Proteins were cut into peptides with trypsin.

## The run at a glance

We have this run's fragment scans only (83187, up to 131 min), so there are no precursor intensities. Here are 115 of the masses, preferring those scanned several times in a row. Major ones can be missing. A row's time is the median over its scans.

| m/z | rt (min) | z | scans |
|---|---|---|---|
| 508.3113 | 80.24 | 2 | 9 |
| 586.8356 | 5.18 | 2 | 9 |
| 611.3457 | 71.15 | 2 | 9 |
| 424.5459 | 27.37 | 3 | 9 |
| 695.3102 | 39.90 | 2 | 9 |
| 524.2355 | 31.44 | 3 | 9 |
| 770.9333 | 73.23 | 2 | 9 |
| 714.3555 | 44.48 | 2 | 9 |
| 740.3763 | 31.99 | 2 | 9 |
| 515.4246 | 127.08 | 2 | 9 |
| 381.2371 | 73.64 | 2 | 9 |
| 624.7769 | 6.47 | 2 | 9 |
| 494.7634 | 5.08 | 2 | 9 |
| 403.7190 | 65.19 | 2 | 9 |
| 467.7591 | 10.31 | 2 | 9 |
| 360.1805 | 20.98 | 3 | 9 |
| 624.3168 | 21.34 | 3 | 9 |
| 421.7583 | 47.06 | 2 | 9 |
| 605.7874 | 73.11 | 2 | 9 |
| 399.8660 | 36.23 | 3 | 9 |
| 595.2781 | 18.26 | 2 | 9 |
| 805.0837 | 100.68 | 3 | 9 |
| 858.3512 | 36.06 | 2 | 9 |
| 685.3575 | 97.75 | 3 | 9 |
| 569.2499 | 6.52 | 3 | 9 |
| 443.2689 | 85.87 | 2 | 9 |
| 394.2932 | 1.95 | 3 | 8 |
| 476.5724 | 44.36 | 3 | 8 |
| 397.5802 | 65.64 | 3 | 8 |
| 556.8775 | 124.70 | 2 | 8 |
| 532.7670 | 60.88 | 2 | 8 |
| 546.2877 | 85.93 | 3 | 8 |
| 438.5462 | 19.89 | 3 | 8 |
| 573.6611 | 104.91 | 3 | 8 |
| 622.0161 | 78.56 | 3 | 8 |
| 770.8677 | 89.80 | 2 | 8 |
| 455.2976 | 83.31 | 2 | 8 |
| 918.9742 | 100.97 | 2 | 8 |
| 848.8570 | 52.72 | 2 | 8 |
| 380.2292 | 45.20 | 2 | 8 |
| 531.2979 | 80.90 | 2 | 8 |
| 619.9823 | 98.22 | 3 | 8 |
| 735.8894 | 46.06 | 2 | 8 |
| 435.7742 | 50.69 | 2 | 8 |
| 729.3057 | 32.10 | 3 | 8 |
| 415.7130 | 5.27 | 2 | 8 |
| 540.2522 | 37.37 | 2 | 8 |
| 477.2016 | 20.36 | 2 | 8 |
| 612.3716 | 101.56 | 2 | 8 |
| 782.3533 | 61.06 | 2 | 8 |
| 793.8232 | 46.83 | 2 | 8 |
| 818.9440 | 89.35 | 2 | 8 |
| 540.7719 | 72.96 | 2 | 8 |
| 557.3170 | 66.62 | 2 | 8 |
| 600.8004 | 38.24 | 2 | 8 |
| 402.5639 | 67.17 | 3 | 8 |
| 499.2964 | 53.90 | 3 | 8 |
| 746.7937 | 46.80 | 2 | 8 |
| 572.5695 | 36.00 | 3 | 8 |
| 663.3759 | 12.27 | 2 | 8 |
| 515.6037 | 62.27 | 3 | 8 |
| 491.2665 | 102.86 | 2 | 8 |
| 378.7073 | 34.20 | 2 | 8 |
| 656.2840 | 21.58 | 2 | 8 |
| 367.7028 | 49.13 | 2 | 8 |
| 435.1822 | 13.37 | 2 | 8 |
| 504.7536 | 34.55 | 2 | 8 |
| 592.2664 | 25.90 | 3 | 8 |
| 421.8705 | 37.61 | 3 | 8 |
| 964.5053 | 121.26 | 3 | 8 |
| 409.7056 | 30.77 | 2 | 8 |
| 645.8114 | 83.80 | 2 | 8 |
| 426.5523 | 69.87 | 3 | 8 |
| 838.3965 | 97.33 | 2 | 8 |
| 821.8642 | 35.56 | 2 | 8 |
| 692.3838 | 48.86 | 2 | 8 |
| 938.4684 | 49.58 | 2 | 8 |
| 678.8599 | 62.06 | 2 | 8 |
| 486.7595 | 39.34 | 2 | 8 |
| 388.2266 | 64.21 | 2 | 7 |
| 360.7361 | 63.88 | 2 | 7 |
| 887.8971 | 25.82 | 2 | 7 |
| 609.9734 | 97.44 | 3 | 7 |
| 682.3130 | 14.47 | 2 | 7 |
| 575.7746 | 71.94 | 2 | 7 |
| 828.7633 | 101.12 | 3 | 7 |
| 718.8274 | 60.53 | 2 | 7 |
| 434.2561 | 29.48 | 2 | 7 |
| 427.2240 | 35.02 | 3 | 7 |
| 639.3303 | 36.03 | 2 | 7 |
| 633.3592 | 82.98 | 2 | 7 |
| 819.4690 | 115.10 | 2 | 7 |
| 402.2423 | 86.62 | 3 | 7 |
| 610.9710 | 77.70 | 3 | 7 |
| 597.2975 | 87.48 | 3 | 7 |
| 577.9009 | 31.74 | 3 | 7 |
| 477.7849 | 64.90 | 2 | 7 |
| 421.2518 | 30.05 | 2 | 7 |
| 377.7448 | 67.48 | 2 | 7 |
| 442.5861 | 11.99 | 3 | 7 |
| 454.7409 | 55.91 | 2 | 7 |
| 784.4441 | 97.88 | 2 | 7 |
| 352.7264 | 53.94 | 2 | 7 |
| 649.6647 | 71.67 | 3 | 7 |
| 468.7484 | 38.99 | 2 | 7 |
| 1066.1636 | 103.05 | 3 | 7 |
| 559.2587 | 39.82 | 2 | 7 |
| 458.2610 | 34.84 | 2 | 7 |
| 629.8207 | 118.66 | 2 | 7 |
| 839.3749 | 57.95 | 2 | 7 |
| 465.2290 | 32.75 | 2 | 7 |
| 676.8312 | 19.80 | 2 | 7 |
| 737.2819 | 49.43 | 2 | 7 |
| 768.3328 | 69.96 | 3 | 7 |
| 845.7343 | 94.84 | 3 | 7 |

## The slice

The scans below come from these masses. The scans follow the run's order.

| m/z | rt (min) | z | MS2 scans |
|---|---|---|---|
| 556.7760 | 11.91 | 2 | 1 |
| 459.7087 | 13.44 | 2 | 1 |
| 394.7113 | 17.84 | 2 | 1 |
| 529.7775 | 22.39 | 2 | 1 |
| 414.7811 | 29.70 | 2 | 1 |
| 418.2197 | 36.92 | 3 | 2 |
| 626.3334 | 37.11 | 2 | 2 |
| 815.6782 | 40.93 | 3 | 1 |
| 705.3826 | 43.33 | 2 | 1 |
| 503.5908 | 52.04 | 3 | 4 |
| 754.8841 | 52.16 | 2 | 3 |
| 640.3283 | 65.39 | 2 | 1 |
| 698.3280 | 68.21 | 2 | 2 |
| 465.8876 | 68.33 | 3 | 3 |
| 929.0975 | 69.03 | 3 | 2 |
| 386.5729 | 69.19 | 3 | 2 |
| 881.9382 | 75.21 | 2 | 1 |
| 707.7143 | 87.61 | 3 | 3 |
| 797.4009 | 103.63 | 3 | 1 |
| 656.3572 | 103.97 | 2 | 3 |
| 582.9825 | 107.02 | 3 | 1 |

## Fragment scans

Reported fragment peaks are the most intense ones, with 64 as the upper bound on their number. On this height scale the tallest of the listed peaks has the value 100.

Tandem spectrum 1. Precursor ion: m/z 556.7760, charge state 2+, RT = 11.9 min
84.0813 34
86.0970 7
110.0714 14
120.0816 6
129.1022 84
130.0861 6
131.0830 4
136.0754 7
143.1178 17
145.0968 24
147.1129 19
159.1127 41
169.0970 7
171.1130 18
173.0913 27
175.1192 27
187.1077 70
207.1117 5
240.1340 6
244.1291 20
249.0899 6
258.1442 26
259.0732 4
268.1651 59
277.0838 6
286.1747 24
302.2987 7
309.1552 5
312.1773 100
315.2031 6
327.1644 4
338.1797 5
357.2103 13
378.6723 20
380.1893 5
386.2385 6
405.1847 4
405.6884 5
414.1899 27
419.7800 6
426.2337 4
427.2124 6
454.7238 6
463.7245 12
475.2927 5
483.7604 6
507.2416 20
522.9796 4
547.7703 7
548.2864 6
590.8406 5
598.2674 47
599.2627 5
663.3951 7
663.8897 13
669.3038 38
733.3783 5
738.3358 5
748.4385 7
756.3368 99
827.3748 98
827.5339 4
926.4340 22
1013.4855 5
Sequences that fit: {"VSVASAGNDHR": "firm, 99%"}
Annotation: 110.0714 -> imm(H); 143.1178 -> internal VA-CO; 159.1127 -> a2; 169.0970 -> b2-H2O; 171.1130 -> internal VA; 175.1192 -> y1; 187.1077 -> b2; 240.1340 -> internal SVA-H2O; 258.1442 -> internal SVA; 268.1651 -> b3-H2O; 286.1747 -> b3; 312.1773 -> y2; 357.2103 -> b4; 378.6723 -> y7^2; 405.1847 -> y8-H2O^2; 414.1899 -> y8^2; 426.2337 -> b5-H2O; 454.7238 -> y9-H2O^2; 463.7245 -> y9^2; 507.2416 -> y10^2; 547.7703 -> prec-H2O^2; 598.2674 -> y5; 669.3038 -> y6; 738.3358 -> y7-H2O; 756.3368 -> y7; 827.3748 -> y8; 926.4340 -> y9; 1013.4855 -> y10

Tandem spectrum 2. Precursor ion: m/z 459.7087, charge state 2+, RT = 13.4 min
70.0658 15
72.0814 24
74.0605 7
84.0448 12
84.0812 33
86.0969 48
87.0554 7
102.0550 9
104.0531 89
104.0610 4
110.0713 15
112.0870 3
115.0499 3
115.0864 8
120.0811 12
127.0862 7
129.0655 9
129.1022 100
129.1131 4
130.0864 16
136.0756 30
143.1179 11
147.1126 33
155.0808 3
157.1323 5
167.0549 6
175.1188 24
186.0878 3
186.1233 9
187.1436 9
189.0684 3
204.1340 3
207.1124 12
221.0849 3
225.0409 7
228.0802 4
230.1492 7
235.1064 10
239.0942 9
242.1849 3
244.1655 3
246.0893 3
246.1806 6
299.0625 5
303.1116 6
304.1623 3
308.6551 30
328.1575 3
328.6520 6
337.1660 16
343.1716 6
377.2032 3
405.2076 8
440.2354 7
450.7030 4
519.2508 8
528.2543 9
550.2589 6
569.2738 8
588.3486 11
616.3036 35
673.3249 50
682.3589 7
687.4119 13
Sequences that fit: {"GGMGPNTER": "firm, 99%"}
Annotation: 70.0658 -> imm(P); 74.0605 -> imm(T); 84.0448 -> imm(E-H2O); 87.0554 -> a2; 102.0550 -> imm(E); 104.0531 -> imm(M); 112.0870 -> imm(R-NH3); 115.0499 -> b2; 129.1131 -> imm(R); 175.1188 -> y1; 228.0802 -> b3-H2O; 246.0893 -> b3; 303.1116 -> b4; 304.1623 -> y2; 308.6551 -> y5^2; 328.1575 -> y6-H2O^2; 328.6520 -> y6-NH3^2; 337.1660 -> y6^2; 405.2076 -> y3; 450.7030 -> prec-H2O^2; 519.2508 -> y4; 616.3036 -> y5; 673.3249 -> y6

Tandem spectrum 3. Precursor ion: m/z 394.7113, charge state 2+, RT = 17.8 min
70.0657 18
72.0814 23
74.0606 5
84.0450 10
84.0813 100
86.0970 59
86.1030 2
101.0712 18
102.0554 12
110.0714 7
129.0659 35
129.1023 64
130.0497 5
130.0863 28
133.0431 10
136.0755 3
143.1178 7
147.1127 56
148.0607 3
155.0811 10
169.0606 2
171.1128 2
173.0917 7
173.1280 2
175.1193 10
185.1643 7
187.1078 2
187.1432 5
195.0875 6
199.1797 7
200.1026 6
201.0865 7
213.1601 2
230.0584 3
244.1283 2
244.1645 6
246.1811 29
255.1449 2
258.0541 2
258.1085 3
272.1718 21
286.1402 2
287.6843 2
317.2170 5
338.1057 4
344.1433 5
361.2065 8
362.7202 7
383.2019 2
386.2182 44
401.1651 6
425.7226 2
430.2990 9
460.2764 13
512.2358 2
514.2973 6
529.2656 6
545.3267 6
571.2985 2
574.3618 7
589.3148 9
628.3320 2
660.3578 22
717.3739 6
Sequences that fit: {"AGAEVDVK": "firm, 99%"}
Annotation: 72.0814 -> imm(V); 84.0450 -> imm(E-H2O); 84.0813 -> imm(K-NH3); 101.0712 -> a2; 102.0554 -> imm(E); 129.0659 -> b2; 129.1023 -> y1-H2O; 130.0863 -> y1-NH3; 147.1127 -> y1; 200.1026 -> b3; 246.1811 -> y2; 258.1085 -> internal GAE; 344.1433 -> internal EVD; 361.2065 -> y3; 460.2764 -> y4; 589.3148 -> y5; 660.3578 -> y6; 717.3739 -> y7

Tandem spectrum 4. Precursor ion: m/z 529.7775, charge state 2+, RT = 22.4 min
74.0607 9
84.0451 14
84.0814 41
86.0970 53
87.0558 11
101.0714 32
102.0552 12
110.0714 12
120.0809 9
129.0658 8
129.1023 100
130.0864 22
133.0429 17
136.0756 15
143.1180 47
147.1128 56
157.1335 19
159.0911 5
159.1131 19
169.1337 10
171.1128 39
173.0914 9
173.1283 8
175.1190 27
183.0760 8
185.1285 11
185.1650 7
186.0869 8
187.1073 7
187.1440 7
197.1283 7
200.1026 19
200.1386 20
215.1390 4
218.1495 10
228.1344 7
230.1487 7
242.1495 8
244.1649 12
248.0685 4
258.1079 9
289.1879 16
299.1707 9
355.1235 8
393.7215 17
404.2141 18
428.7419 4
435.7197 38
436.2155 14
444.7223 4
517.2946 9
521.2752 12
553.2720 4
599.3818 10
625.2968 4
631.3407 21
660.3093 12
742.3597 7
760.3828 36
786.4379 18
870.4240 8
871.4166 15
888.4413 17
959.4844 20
Sequences that fit: {"VAQENLDAAK": "firm, 99%"}
Annotation: 84.0451 -> imm(E-H2O); 84.0814 -> imm(K-NH3); 86.0970 -> imm(L/I); 87.0558 -> imm(N); 101.0714 -> imm(Q); 102.0552 -> imm(E); 129.1023 -> y1-H2O; 130.0864 -> y1-NH3; 143.1180 -> a2; 147.1128 -> y1; 171.1128 -> b2; 200.1026 -> internal AQ; 200.1386 -> y2-H2O; 218.1495 -> y2; 228.1344 -> internal NL; 258.1079 -> internal QE; 289.1879 -> y3; 299.1707 -> b3; 404.2141 -> y4; 435.7197 -> y8-H2O^2; 436.2155 -> y8-NH3^2; 444.7223 -> y8^2; 517.2946 -> y5; 631.3407 -> y6; 760.3828 -> y7; 870.4240 -> y8-H2O; 871.4166 -> y8-NH3; 888.4413 -> y8; 959.4844 -> y9

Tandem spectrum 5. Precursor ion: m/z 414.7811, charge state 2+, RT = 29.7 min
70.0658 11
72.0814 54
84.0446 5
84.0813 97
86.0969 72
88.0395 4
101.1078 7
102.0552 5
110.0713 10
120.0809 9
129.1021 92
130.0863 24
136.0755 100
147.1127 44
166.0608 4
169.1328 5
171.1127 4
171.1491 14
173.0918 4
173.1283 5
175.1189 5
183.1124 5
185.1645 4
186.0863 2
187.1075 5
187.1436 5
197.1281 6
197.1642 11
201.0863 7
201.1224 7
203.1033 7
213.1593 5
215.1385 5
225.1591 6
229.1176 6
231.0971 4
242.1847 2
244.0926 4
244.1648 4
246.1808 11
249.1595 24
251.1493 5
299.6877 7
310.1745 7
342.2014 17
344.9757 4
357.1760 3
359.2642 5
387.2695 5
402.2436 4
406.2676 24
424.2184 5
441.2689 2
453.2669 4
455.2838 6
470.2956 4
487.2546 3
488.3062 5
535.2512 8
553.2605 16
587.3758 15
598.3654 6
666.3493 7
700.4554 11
Sequences that fit: {"KLVEIVK": "good, 85%"}
Annotation: 72.0814 -> imm(V); 84.0446 -> imm(E-H2O); 84.0813 -> imm(K-NH3); 86.0969 -> imm(L/I); 101.1078 -> a1; 102.0552 -> imm(E); 129.1021 -> y1-H2O; 130.0863 -> y1-NH3; 147.1127 -> y1; 225.1591 -> b2-NH3; 242.1847 -> b2; 246.1808 -> y2; 342.2014 -> internal LVE; 359.2642 -> y3; 406.2676 -> prec-NH3^2; 441.2689 -> internal VEIV; 453.2669 -> b4-NH3; 455.2838 -> internal LVEI; 470.2956 -> b4; 488.3062 -> y4; 587.3758 -> y5; 700.4554 -> y6

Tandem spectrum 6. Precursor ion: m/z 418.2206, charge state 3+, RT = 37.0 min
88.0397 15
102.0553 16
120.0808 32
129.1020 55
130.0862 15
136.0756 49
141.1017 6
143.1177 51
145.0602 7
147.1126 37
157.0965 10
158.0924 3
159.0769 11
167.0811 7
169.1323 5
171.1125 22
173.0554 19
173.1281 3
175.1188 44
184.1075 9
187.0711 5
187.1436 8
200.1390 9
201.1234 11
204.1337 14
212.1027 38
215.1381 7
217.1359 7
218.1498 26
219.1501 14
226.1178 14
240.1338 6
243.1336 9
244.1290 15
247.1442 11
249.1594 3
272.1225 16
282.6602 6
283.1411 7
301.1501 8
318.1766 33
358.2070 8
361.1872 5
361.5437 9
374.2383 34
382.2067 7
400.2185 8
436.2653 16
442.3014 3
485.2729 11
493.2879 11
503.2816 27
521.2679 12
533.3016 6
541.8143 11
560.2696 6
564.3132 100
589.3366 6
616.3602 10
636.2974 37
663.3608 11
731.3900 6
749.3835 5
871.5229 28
Sequences that fit: {"KATGYDLEGVAK picked at isotope +1": "good, 90%"}
Annotation: 88.0397 -> imm(D); 102.0553 -> imm(E); 129.1020 -> y1-H2O; 130.0862 -> y1-NH3; 136.0756 -> imm(Y); 147.1126 -> y1; 200.1390 -> b2; 201.1234 -> y2-NH3; 218.1498 -> y2; 358.2070 -> b4; 374.2383 -> y4; 485.2729 -> y5-H2O; 503.2816 -> y5; 521.2679 -> b5; 616.3602 -> y6; 636.2974 -> b6; 731.3900 -> y7; 749.3835 -> b7

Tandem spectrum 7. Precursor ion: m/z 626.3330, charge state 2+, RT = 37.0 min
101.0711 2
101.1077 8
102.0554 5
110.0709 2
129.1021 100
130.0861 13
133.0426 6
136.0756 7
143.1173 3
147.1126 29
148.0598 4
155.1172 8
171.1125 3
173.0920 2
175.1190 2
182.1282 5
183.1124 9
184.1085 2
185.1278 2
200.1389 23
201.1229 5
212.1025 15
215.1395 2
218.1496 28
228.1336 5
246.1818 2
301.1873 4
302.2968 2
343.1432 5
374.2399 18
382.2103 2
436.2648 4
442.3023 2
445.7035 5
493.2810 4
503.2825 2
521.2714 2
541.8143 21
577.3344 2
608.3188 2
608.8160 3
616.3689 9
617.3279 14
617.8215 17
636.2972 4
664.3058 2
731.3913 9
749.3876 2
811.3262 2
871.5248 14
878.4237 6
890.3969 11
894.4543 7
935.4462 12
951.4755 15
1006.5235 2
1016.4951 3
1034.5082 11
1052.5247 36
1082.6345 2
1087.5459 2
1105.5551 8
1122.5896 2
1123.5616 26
Sequences that fit: {"KATGYDLEGVAK": "firm, 99%"}
Annotation: 101.1077 -> a1; 102.0554 -> imm(E); 129.1021 -> y1-H2O; 130.0861 -> y1-NH3; 136.0756 -> imm(Y); 143.1173 -> internal VA-CO; 147.1126 -> y1; 171.1125 -> internal VA; 173.0920 -> internal AT; 182.1282 -> b2-H2O; 183.1124 -> b2-NH3; 200.1389 -> b2; 201.1229 -> y2-NH3; 218.1496 -> y2; 228.1336 -> internal GVA; 301.1873 -> b3; 374.2399 -> y4; 503.2825 -> y5; 521.2714 -> b5; 616.3689 -> y6; 617.3279 -> prec-H2O^2; 617.8215 -> prec-NH3^2; 636.2972 -> b6; 731.3913 -> y7; 749.3876 -> b7; 878.4237 -> b8; 894.4543 -> y8; 935.4462 -> b9; 951.4755 -> y9; 1006.5235 -> a10; 1016.4951 -> b10-H2O; 1034.5082 -> b10; 1052.5247 -> y10; 1087.5459 -> b11-H2O; 1105.5551 -> b11; 1123.5616 -> y11

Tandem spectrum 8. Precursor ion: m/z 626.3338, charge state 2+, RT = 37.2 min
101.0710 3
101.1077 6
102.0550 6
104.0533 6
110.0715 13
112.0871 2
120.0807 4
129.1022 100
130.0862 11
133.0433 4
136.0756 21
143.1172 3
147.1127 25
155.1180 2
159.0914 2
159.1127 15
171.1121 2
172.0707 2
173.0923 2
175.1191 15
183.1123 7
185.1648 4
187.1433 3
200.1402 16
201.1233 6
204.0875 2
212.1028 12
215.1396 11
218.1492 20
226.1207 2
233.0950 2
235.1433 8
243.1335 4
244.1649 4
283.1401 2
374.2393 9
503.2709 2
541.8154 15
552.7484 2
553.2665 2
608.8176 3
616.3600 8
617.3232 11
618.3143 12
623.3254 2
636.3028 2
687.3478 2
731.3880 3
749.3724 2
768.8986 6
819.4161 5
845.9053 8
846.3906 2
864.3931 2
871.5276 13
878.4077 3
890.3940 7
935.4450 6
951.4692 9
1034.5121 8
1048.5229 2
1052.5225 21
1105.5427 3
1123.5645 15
The same precursor as scan 7 and at about the same time. Recurring here: scan 7's y1, y2, y4, y6, y7, y9, y10 and y11.
Sequences that fit: {"KATGYDLEGVAK": "firm, 99%"}
Annotation: 101.1077 -> a1; 102.0550 -> imm(E); 129.1022 -> y1-H2O; 130.0862 -> y1-NH3; 136.0756 -> imm(Y); 147.1127 -> y1; 183.1123 -> b2-NH3; 200.1402 -> b2; 201.1233 -> y2-NH3; 218.1492 -> y2; 374.2393 -> y4; 503.2709 -> b5-H2O; 616.3600 -> y6; 617.3232 -> prec-H2O^2; 636.3028 -> b6; 731.3880 -> y7; 749.3724 -> b7; 935.4450 -> b9; 951.4692 -> y9; 1034.5121 -> b10; 1052.5225 -> y10; 1105.5427 -> b11; 1123.5645 -> y11

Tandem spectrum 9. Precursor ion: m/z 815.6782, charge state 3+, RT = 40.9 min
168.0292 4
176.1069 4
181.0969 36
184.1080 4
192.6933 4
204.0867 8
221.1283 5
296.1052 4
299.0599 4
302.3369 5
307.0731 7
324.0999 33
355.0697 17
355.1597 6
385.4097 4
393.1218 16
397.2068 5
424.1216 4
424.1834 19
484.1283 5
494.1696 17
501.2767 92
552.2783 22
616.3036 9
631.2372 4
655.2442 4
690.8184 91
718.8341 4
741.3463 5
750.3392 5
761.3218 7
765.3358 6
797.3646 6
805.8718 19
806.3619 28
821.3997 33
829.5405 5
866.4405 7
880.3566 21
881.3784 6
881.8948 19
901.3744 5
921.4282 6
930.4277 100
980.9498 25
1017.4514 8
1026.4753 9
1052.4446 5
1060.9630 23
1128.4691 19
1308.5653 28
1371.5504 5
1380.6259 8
Sequences that fit: not identified

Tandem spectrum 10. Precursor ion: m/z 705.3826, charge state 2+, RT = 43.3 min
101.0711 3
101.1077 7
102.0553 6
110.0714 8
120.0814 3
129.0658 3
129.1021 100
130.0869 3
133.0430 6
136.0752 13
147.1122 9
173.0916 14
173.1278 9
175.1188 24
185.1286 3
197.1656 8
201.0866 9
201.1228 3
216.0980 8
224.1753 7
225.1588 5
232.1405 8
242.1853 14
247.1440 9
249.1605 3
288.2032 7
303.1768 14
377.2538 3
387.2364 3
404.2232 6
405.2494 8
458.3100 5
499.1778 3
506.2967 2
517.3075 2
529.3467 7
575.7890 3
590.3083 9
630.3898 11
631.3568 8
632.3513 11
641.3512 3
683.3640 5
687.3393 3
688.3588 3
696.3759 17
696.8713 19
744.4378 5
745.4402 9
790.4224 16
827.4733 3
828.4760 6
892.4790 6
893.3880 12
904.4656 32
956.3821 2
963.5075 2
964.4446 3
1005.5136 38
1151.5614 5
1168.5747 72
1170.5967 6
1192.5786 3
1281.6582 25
Sequences that fit: {"KLYTNC(+57.02)TAAVLR": "firm, 99%"}
Annotation: 101.1077 -> a1; 133.0430 -> imm(C(cam)); 136.0752 -> imm(Y); 173.0916 -> internal TA; 175.1188 -> y1; 216.0980 -> internal TN; 224.1753 -> b2-H2O; 225.1588 -> b2-NH3; 242.1853 -> b2; 288.2032 -> y2; 377.2538 -> a3; 387.2364 -> b3-H2O; 405.2494 -> b3; 458.3100 -> y4; 506.2967 -> b4; 529.3467 -> y5; 575.7890 -> y10-H2O^2; 630.3898 -> y6; 696.3759 -> prec-H2O^2; 696.8713 -> prec-NH3^2; 790.4224 -> y7; 904.4656 -> y8; 1005.5136 -> y9; 1151.5614 -> y10-NH3; 1168.5747 -> y10; 1281.6582 -> y11

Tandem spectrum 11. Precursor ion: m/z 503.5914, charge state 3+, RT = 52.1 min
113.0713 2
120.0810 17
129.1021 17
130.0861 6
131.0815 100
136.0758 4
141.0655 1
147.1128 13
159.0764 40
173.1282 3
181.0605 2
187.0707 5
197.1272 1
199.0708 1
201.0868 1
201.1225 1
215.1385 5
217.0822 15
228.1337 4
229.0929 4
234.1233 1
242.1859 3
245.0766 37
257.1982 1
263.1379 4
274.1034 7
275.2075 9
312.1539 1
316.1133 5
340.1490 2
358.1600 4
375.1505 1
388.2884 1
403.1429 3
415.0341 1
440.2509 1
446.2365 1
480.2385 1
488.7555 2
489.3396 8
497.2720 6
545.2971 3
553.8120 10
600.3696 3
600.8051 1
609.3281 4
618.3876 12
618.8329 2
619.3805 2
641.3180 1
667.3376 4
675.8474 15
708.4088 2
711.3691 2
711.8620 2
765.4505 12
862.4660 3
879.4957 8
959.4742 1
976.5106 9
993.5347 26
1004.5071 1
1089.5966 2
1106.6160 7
Sequences that fit: {"SADEINNFETLKK": "firm, 99%"}
Annotation: 120.0810 -> imm(F); 129.1021 -> y1-H2O; 130.0861 -> y1-NH3; 131.0815 -> a2; 141.0655 -> b2-H2O; 147.1128 -> y1; 159.0764 -> b2; 187.0707 -> internal AD; 197.1272 -> internal TL-H2O; 215.1385 -> internal TL; 217.0822 -> internal DE-CO; 228.1337 -> internal IN; 229.0929 -> internal NN; 242.1859 -> internal LK; 245.0766 -> internal DE; 257.1982 -> y2-H2O; 274.1034 -> b3; 275.2075 -> y2; 316.1133 -> internal ADE; 340.1490 -> internal DEI-H2O; 358.1600 -> internal DEI; 375.1505 -> a4; 388.2884 -> y3; 403.1429 -> b4; 440.2509 -> y7^2; 488.7555 -> y8-NH3^2; 489.3396 -> y4; 497.2720 -> y8^2; 545.2971 -> y9-NH3^2; 553.8120 -> y9^2; 600.3696 -> y5-H2O; 609.3281 -> y10-H2O^2; 618.3876 -> y5; 667.3376 -> y11-NH3^2; 675.8474 -> y11^2; 711.3691 -> y12^2; 765.4505 -> y6; 862.4660 -> y7-NH3; 879.4957 -> y7; 976.5106 -> y8-NH3; 993.5347 -> y8; 1089.5966 -> y9-NH3; 1106.6160 -> y9

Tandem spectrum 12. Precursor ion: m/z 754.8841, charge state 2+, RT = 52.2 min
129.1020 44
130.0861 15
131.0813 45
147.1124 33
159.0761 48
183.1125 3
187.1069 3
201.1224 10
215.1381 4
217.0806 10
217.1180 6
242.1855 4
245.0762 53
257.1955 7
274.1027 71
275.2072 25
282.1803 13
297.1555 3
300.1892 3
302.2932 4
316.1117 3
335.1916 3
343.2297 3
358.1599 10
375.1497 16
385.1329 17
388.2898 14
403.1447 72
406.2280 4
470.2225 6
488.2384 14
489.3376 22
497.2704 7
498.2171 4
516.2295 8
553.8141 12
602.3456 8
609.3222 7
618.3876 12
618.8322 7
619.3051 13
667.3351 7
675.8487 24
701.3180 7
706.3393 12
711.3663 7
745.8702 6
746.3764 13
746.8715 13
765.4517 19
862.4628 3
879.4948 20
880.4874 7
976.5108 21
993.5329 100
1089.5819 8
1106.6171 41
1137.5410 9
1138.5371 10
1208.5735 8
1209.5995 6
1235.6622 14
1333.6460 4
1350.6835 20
The same neutral mass as scan 11, in a different charge state and at about the same time. Recurring here: that scan's y6, y7, y8, y8^2, y9, y9^2, y11^2 and y12^2.
Sequences that fit: {"SADEINNFETLKK": "firm, 99%"}
Annotation: 129.1020 -> y1-H2O; 130.0861 -> y1-NH3; 131.0813 -> a2; 147.1124 -> y1; 159.0761 -> b2; 215.1381 -> internal TL; 217.0806 -> internal DE-CO; 242.1855 -> internal LK; 245.0762 -> internal DE; 257.1955 -> y2-H2O; 274.1027 -> b3; 275.2072 -> y2; 316.1117 -> internal ADE; 358.1599 -> internal DEI; 375.1497 -> a4; 385.1329 -> b4-H2O; 388.2898 -> y3; 403.1447 -> b4; 489.3376 -> y4; 497.2704 -> y8^2; 498.2171 -> b5-H2O; 516.2295 -> b5; 553.8141 -> y9^2; 609.3222 -> y10-H2O^2; 667.3351 -> y11-NH3^2; 675.8487 -> y11^2; 711.3663 -> y12^2; 745.8702 -> prec-H2O^2; 765.4517 -> y6; 862.4628 -> y7-NH3; 879.4948 -> y7; 976.5108 -> y8-NH3; 993.5329 -> y8; 1089.5819 -> y9-NH3; 1106.6171 -> y9; 1235.6622 -> y10; 1350.6835 -> y11

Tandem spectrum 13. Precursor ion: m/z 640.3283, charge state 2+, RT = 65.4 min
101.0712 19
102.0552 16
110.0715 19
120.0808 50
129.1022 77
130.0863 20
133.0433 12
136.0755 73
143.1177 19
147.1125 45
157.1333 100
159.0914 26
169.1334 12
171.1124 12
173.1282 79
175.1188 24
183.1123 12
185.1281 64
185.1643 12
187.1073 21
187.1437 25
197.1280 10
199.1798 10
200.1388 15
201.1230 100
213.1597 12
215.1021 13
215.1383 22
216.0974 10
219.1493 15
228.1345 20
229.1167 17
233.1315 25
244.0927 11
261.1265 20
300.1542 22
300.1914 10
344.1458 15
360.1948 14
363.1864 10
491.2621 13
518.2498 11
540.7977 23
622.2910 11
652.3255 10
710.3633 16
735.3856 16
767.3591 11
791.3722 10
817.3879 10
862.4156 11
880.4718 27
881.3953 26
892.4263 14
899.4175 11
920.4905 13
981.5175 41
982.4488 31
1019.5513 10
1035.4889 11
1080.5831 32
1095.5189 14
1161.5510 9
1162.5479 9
Sequences that fit: {"ALLTNDGETAFK": "firm, 99%"}
Annotation: 102.0552 -> imm(E); 120.0808 -> imm(F); 129.1022 -> y1-H2O; 130.0863 -> y1-NH3; 147.1125 -> y1; 157.1333 -> a2; 185.1281 -> b2; 652.3255 -> y6; 767.3591 -> y7; 881.3953 -> y8; 982.4488 -> y9; 1095.5189 -> y10
Another precursor seems to contribute: TVVTGIEMFRK (2+, m/z 640.86): 201.1230 -> b2; 300.1914 -> b3; 710.3633 -> y5; 880.4718 -> y7; 981.5175 -> y8; 1080.5831 -> y9

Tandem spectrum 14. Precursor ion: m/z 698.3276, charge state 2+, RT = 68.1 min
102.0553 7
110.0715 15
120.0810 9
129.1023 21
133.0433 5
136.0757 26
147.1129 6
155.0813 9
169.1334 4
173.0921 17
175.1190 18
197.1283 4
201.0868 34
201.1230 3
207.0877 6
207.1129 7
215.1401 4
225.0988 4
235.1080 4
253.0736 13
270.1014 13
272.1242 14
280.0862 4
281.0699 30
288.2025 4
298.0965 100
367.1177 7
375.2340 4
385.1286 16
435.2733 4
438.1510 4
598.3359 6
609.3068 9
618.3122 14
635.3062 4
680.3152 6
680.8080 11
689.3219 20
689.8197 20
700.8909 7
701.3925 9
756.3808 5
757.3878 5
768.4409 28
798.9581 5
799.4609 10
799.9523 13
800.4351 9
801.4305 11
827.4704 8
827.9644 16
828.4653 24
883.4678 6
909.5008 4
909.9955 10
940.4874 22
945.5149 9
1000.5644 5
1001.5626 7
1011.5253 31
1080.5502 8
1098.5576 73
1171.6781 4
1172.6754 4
Sequences that fit: {"C(+57.02)HSAGDGLYFLR": "firm, 99%"}
Annotation: 110.0715 -> imm(H); 120.0810 -> imm(F); 133.0433 -> a1; 136.0757 -> imm(Y); 175.1190 -> y1; 207.0877 -> internal HS-H2O; 225.0988 -> internal HS; 270.1014 -> a2; 280.0862 -> b2-H2O; 288.2025 -> y2; 298.0965 -> b2; 367.1177 -> b3-H2O; 385.1286 -> b3; 435.2733 -> y3; 438.1510 -> b4-H2O; 598.3359 -> y4; 609.3068 -> y11-H2O^2; 618.3122 -> y11^2; 689.3219 -> prec-H2O^2; 689.8197 -> prec-NH3^2; 768.4409 -> y6; 883.4678 -> y7; 940.4874 -> y8; 1011.5253 -> y9; 1080.5502 -> y10-H2O; 1098.5576 -> y10

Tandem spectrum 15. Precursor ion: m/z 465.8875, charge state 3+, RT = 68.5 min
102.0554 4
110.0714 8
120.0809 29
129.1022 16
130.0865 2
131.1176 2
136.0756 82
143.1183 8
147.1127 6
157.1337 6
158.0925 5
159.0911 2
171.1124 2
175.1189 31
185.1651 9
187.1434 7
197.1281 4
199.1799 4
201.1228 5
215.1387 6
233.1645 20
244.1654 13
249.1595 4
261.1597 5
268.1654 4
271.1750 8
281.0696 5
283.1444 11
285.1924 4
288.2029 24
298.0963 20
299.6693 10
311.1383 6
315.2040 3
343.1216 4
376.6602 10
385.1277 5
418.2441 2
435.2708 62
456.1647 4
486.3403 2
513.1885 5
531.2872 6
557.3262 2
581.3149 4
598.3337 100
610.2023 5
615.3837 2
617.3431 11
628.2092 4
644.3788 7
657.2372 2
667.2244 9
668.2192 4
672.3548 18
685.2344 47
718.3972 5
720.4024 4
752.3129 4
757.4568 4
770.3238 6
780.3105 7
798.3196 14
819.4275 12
Same neutral mass as scan 14, in a different charge state and at about the same time. Shared peaks include that scan's b2, b3, y1, y2, y3 and y4.
Sequences that fit: {"C(+57.02)HSAGDGLYFLR": "firm, 99%"}
Annotation: 110.0714 -> imm(H); 120.0809 -> imm(F); 136.0756 -> imm(Y); 143.1183 -> internal GL-CO; 158.0925 -> y1-NH3; 171.1124 -> internal GL; 175.1189 -> y1; 271.1750 -> y2-NH3; 283.1444 -> internal YF-CO; 288.2029 -> y2; 298.0963 -> b2; 299.6693 -> y4^2; 311.1383 -> internal YF; 343.1216 -> b7^2; 385.1277 -> b3; 418.2441 -> y3-NH3; 435.2708 -> y3; 456.1647 -> b4; 513.1885 -> b5; 598.3337 -> y4; 610.2023 -> b6-H2O; 628.2092 -> b6; 657.2372 -> a7; 667.2244 -> b7-H2O; 685.2344 -> b7; 770.3238 -> a8; 780.3105 -> b8-H2O; 798.3196 -> b8
Another precursor seems to contribute: LFDEIAPK (2+, m/z 466.76): 147.1127 -> y1; 244.1654 -> y2; 261.1597 -> b2; 315.2040 -> y3; 557.3262 -> y5; 672.3548 -> y6; 819.4275 -> y7

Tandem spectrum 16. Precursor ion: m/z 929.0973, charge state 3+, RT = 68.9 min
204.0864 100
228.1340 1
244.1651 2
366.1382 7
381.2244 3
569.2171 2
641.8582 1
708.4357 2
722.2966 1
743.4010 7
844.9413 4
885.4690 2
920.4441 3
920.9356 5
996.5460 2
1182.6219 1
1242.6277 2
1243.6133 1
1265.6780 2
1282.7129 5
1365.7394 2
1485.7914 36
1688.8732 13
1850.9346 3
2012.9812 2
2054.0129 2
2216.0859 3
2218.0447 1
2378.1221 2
Sequences that fit: {"AEFN(+1501.56)ITLIHPK picked at isotope +1": "good, 90%"}
Annotation: 204.0864 -> ox HexNAc; 228.1340 -> internal NI; 244.1651 -> y2; 366.1382 -> ox HexHexNAc; 381.2244 -> y3; 641.8582 -> Y0^2; 708.4357 -> y6; 743.4010 -> Y1^2; 844.9413 -> Y2^2; 885.4690 -> b8-NH3; 1282.7129 -> Y0; 1485.7914 -> Y1; 1688.8732 -> Y2; 1850.9346 -> Y3; 2012.9812 -> Y4

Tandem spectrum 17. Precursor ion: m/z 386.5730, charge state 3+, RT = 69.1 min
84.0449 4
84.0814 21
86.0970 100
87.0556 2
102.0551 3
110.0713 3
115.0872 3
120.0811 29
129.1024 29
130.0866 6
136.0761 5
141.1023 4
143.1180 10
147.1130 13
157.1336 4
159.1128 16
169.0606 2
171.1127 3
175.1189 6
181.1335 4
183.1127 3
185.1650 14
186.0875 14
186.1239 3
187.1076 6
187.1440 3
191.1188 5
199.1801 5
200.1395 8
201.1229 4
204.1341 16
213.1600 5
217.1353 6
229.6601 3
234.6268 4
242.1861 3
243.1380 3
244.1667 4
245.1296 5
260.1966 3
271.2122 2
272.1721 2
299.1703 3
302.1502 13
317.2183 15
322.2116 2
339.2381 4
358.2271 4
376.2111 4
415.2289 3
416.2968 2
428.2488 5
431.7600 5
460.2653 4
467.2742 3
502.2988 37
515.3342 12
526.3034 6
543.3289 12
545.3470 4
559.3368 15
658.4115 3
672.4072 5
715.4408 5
Sequences that fit: {"KIPFGIGQIGK": "firm, 99%"}
Annotation: 84.0449 -> imm(Q-NH3); 84.0814 -> imm(K-NH3); 86.0970 -> imm(L/I); 120.0811 -> imm(F); 129.1024 -> y1-H2O; 130.0866 -> y1-NH3; 143.1180 -> internal GI-CO; 147.1130 -> y1; 159.1128 -> y3^2; 171.1127 -> internal GI; 186.0875 -> internal GQ; 186.1239 -> y2-H2O; 187.1076 -> y2-NH3; 204.1341 -> y2; 217.1353 -> internal PF-CO; 242.1861 -> b2; 243.1380 -> y5-NH3^2; 245.1296 -> internal PF; 299.1703 -> internal IGQ; 302.1502 -> internal PFG; 317.2183 -> y3; 322.2116 -> b3-NH3; 339.2381 -> b3; 428.2488 -> y4-NH3; 502.2988 -> y5; 515.3342 -> a5; 526.3034 -> b5-NH3; 543.3289 -> b5; 672.4072 -> y7

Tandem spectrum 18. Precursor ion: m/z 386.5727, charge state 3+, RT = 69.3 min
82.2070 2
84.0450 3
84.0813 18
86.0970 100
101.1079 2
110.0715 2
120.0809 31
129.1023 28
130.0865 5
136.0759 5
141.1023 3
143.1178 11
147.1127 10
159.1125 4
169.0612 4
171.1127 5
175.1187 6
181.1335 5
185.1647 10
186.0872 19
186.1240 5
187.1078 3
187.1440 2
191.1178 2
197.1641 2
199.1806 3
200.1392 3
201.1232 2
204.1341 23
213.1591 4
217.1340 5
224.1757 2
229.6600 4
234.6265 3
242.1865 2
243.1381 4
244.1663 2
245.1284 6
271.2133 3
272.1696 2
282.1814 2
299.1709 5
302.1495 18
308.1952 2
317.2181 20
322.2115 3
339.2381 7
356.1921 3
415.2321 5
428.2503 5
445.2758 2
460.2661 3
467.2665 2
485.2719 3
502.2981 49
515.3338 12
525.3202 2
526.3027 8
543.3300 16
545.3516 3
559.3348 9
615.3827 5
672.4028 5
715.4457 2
The same precursor as scan 17 and at about the same time. The peaks in common include scan 17's b3, b5, y1, y2, y3, y3^2, y5 and y7.
Sequences that fit: {"KIPFGIGQIGK": "firm, 99%"}
Annotation: 84.0450 -> imm(Q-NH3); 84.0813 -> imm(K-NH3); 86.0970 -> imm(L/I); 101.1079 -> a1; 120.0809 -> imm(F); 129.1023 -> y1-H2O; 130.0865 -> y1-NH3; 143.1178 -> internal GI-CO; 147.1127 -> y1; 159.1125 -> y3^2; 171.1127 -> internal GI; 186.0872 -> internal GQ; 186.1240 -> y2-H2O; 187.1078 -> y2-NH3; 204.1341 -> y2; 217.1340 -> internal PF-CO; 224.1757 -> b2-H2O; 242.1865 -> b2; 243.1381 -> y5-NH3^2; 245.1284 -> internal PF; 272.1696 -> b5^2; 299.1709 -> internal IGQ; 302.1495 -> internal PFG; 308.1952 -> y6^2; 317.2181 -> y3; 322.2115 -> b3-NH3; 339.2381 -> b3; 356.1921 -> internal GIGQ; 415.2321 -> internal IPFG; 428.2503 -> y4-NH3; 445.2758 -> y4; 485.2719 -> y5-NH3; 502.2981 -> y5; 515.3338 -> a5; 525.3202 -> b5-H2O; 526.3027 -> b5-NH3; 543.3300 -> b5; 615.3827 -> y6; 672.4028 -> y7

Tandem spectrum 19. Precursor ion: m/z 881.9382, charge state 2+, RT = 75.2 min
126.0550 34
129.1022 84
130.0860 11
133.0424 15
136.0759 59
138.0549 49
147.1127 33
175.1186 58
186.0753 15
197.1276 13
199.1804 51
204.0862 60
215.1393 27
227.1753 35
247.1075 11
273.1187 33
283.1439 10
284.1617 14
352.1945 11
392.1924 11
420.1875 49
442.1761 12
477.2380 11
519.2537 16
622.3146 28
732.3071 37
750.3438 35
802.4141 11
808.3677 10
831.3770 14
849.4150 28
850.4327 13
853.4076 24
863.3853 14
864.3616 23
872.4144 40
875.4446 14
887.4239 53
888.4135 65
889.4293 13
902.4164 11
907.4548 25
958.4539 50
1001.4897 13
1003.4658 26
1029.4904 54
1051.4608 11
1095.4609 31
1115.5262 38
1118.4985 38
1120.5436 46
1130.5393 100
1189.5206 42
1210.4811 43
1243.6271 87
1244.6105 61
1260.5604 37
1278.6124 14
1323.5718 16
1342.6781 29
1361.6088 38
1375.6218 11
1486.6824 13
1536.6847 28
Sequences that fit: {"LIEEYNINEQDLNR": "good, 85%"}
Annotation: 136.0759 -> imm(Y); 175.1186 -> y1; 199.1804 -> a2; 227.1753 -> b2; 875.4446 -> b7; 888.4135 -> y7; 1001.4897 -> y8; 1115.5262 -> y9; 1278.6124 -> y10; 1361.6088 -> b11; 1536.6847 -> y12

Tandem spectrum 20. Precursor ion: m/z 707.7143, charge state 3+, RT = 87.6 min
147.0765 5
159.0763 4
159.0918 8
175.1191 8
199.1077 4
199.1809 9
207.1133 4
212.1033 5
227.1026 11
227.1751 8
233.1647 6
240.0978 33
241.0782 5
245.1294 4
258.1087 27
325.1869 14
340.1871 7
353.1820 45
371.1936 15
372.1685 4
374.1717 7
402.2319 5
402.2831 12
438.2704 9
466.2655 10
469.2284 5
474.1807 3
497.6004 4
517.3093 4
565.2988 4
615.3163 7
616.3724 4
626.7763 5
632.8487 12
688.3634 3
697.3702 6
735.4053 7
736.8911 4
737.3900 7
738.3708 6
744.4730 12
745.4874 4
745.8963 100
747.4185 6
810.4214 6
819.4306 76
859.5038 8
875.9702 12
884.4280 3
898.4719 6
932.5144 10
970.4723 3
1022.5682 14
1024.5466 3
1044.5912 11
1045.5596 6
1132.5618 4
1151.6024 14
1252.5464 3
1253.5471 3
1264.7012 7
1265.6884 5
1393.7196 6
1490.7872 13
Sequences that fit: {"EQIIFPEIEYDKVDKVR": "tentative, 50%", "EQLIFPEIEYDKVDKVR": "tentative, 50%"}
The sequence fits with Ile and with Leu.
Annotation (top candidate): 175.1191 -> y1; 199.1077 -> internal PE-CO; 199.1809 -> internal II-CO; 227.1026 -> internal PE; 227.1751 -> internal II; 240.0978 -> b2-H2O; 245.1294 -> internal FP; 258.1087 -> b2; 340.1871 -> internal PEI; 353.1820 -> b3-H2O; 371.1936 -> b3; 374.1717 -> internal FPE; 402.2831 -> y3; 466.2655 -> b4-H2O; 469.2284 -> internal PEIE; 517.3093 -> y4; 616.3724 -> y5; 632.8487 -> y10^2; 688.3634 -> y11-H2O^2; 697.3702 -> y11^2; 736.8911 -> y12-H2O^2; 737.3900 -> y12-NH3^2; 744.4730 -> y6; 745.8963 -> y12^2; 810.4214 -> y13-H2O^2; 819.4306 -> y13^2; 859.5038 -> y7; 875.9702 -> y14^2; 932.5144 -> y15^2; 1022.5682 -> y8; 1151.6024 -> y9; 1264.7012 -> y10; 1490.7872 -> y12

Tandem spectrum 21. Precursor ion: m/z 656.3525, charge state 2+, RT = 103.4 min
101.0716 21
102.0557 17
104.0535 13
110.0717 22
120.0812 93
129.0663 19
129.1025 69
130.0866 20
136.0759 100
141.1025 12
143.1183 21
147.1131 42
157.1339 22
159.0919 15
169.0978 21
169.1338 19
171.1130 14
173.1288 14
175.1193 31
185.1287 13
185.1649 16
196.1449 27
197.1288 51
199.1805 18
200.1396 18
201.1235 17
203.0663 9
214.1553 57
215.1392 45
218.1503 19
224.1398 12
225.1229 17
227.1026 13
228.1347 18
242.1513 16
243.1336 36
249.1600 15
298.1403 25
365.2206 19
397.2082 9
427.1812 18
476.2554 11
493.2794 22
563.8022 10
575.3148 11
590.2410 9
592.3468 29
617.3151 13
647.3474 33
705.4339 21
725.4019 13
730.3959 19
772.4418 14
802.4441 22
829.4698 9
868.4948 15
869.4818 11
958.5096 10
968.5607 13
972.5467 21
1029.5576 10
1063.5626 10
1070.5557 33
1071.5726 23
Sequences that fit: {"QISDYLVQFAK": "firm, 99%"}
Annotation: 101.0716 -> a1; 120.0812 -> imm(F); 129.1025 -> y1-H2O; 130.0866 -> y1-NH3; 136.0759 -> imm(Y); 147.1131 -> y1; 200.1396 -> y2-H2O; 201.1235 -> y2-NH3; 203.0663 -> internal SD; 214.1553 -> a2; 218.1503 -> y2; 224.1398 -> b2-H2O; 225.1229 -> b2-NH3; 228.1347 -> internal VQ; 242.1513 -> b2; 365.2206 -> y3; 427.1812 -> b4-NH3; 476.2554 -> y4-NH3; 493.2794 -> y4; 575.3148 -> y5-NH3; 590.2410 -> b5-NH3; 592.3468 -> y5; 647.3474 -> prec-H2O^2; 705.4339 -> y6; 868.4948 -> y7; 1070.5557 -> y9

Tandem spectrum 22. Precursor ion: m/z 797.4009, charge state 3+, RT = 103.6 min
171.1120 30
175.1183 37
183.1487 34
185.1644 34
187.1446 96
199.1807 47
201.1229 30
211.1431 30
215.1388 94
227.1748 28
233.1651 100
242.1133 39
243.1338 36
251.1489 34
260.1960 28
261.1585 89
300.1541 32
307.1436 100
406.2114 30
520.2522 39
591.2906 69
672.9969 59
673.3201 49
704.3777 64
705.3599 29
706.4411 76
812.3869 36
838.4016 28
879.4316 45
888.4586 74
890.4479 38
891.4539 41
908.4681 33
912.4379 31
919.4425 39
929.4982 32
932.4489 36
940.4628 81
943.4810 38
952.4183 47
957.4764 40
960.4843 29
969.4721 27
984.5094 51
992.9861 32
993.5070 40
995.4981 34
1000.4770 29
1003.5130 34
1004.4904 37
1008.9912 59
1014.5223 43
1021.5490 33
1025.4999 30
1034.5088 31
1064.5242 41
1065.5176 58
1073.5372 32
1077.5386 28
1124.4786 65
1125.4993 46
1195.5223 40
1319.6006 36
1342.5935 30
Sequences that fit: {"FIIHGFIDKGEENWLANVC(+57.02)K": "firm, 99%"}
Annotation: 233.1651 -> a2; 261.1585 -> b2; 307.1436 -> y2; 406.2114 -> y3; 520.2522 -> y4; 591.2906 -> y5; 704.3777 -> y6; 838.4016 -> y14^2; 890.4479 -> y7; 891.4539 -> b15-H2O^2; 940.4628 -> y16^2; 992.9861 -> b17^2; 1000.4770 -> y17-NH3^2; 1004.4904 -> y8; 1008.9912 -> y17^2; 1065.5176 -> y18^2; 1319.6006 -> y11

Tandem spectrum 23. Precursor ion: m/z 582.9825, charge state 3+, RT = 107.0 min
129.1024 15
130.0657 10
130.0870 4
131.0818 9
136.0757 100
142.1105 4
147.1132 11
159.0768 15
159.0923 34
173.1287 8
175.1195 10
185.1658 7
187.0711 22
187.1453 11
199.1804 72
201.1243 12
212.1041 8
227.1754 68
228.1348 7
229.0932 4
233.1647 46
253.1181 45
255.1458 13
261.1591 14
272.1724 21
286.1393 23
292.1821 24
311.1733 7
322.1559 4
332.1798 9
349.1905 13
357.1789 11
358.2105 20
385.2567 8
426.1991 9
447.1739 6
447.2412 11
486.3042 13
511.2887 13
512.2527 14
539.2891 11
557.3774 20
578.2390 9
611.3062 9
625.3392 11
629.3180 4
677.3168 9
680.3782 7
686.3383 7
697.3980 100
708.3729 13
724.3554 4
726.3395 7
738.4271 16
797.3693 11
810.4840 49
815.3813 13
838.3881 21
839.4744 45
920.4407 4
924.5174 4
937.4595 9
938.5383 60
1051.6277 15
Sequences that fit: {"FIWYNNVINPTLPR": "firm, 99%"}
Annotation: 136.0757 -> imm(Y); 159.0923 -> imm(W); 175.1195 -> y1; 212.1041 -> internal NP; 228.1348 -> internal IN; 229.0932 -> internal NN; 233.1647 -> a2; 255.1458 -> y2-NH3; 261.1591 -> b2; 272.1724 -> y2; 292.1821 -> y5^2; 385.2567 -> y3; 447.2412 -> b3; 486.3042 -> y4; 578.2390 -> internal WYNN; 680.3782 -> y6-NH3; 697.3980 -> y6; 810.4840 -> y7; 838.3881 -> b6; 920.4407 -> b7-NH3; 937.4595 -> b7

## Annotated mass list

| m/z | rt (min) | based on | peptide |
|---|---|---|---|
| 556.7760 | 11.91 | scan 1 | VSVASAGNDHR |
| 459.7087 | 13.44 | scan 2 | GGMGPNTER |
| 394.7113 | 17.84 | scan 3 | AGAEVDVK |
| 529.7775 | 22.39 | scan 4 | VAQENLDAAK |
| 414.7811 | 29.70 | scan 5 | KLVEIVK |
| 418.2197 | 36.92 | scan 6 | KATGYDLEGVAK picked at isotope +1 |
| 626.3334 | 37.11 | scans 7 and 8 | KATGYDLEGVAK |
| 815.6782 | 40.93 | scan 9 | unknown |
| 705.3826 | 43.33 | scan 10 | KLYTNC(+57.02)TAAVLR |
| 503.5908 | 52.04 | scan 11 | SADEINNFETLKK |
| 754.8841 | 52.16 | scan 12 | SADEINNFETLKK |
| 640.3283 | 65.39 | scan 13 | ALLTNDGETAFK |
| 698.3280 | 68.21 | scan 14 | C(+57.02)HSAGDGLYFLR |
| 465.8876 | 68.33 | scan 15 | C(+57.02)HSAGDGLYFLR |
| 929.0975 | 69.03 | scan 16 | AEFN(+1501.56)ITLIHPK picked at isotope +1 |
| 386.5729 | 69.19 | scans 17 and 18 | KIPFGIGQIGK |
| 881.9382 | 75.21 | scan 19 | LIEEYNINEQDLNR |
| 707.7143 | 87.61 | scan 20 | EQIIFPEIEYDKVDKVR (I or L uncertain) |
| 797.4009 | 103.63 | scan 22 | FIIHGFIDKGEENWLANVC(+57.02)K |
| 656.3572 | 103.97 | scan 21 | QISDYLVQFAK |
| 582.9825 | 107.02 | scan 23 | FIWYNNVINPTLPR |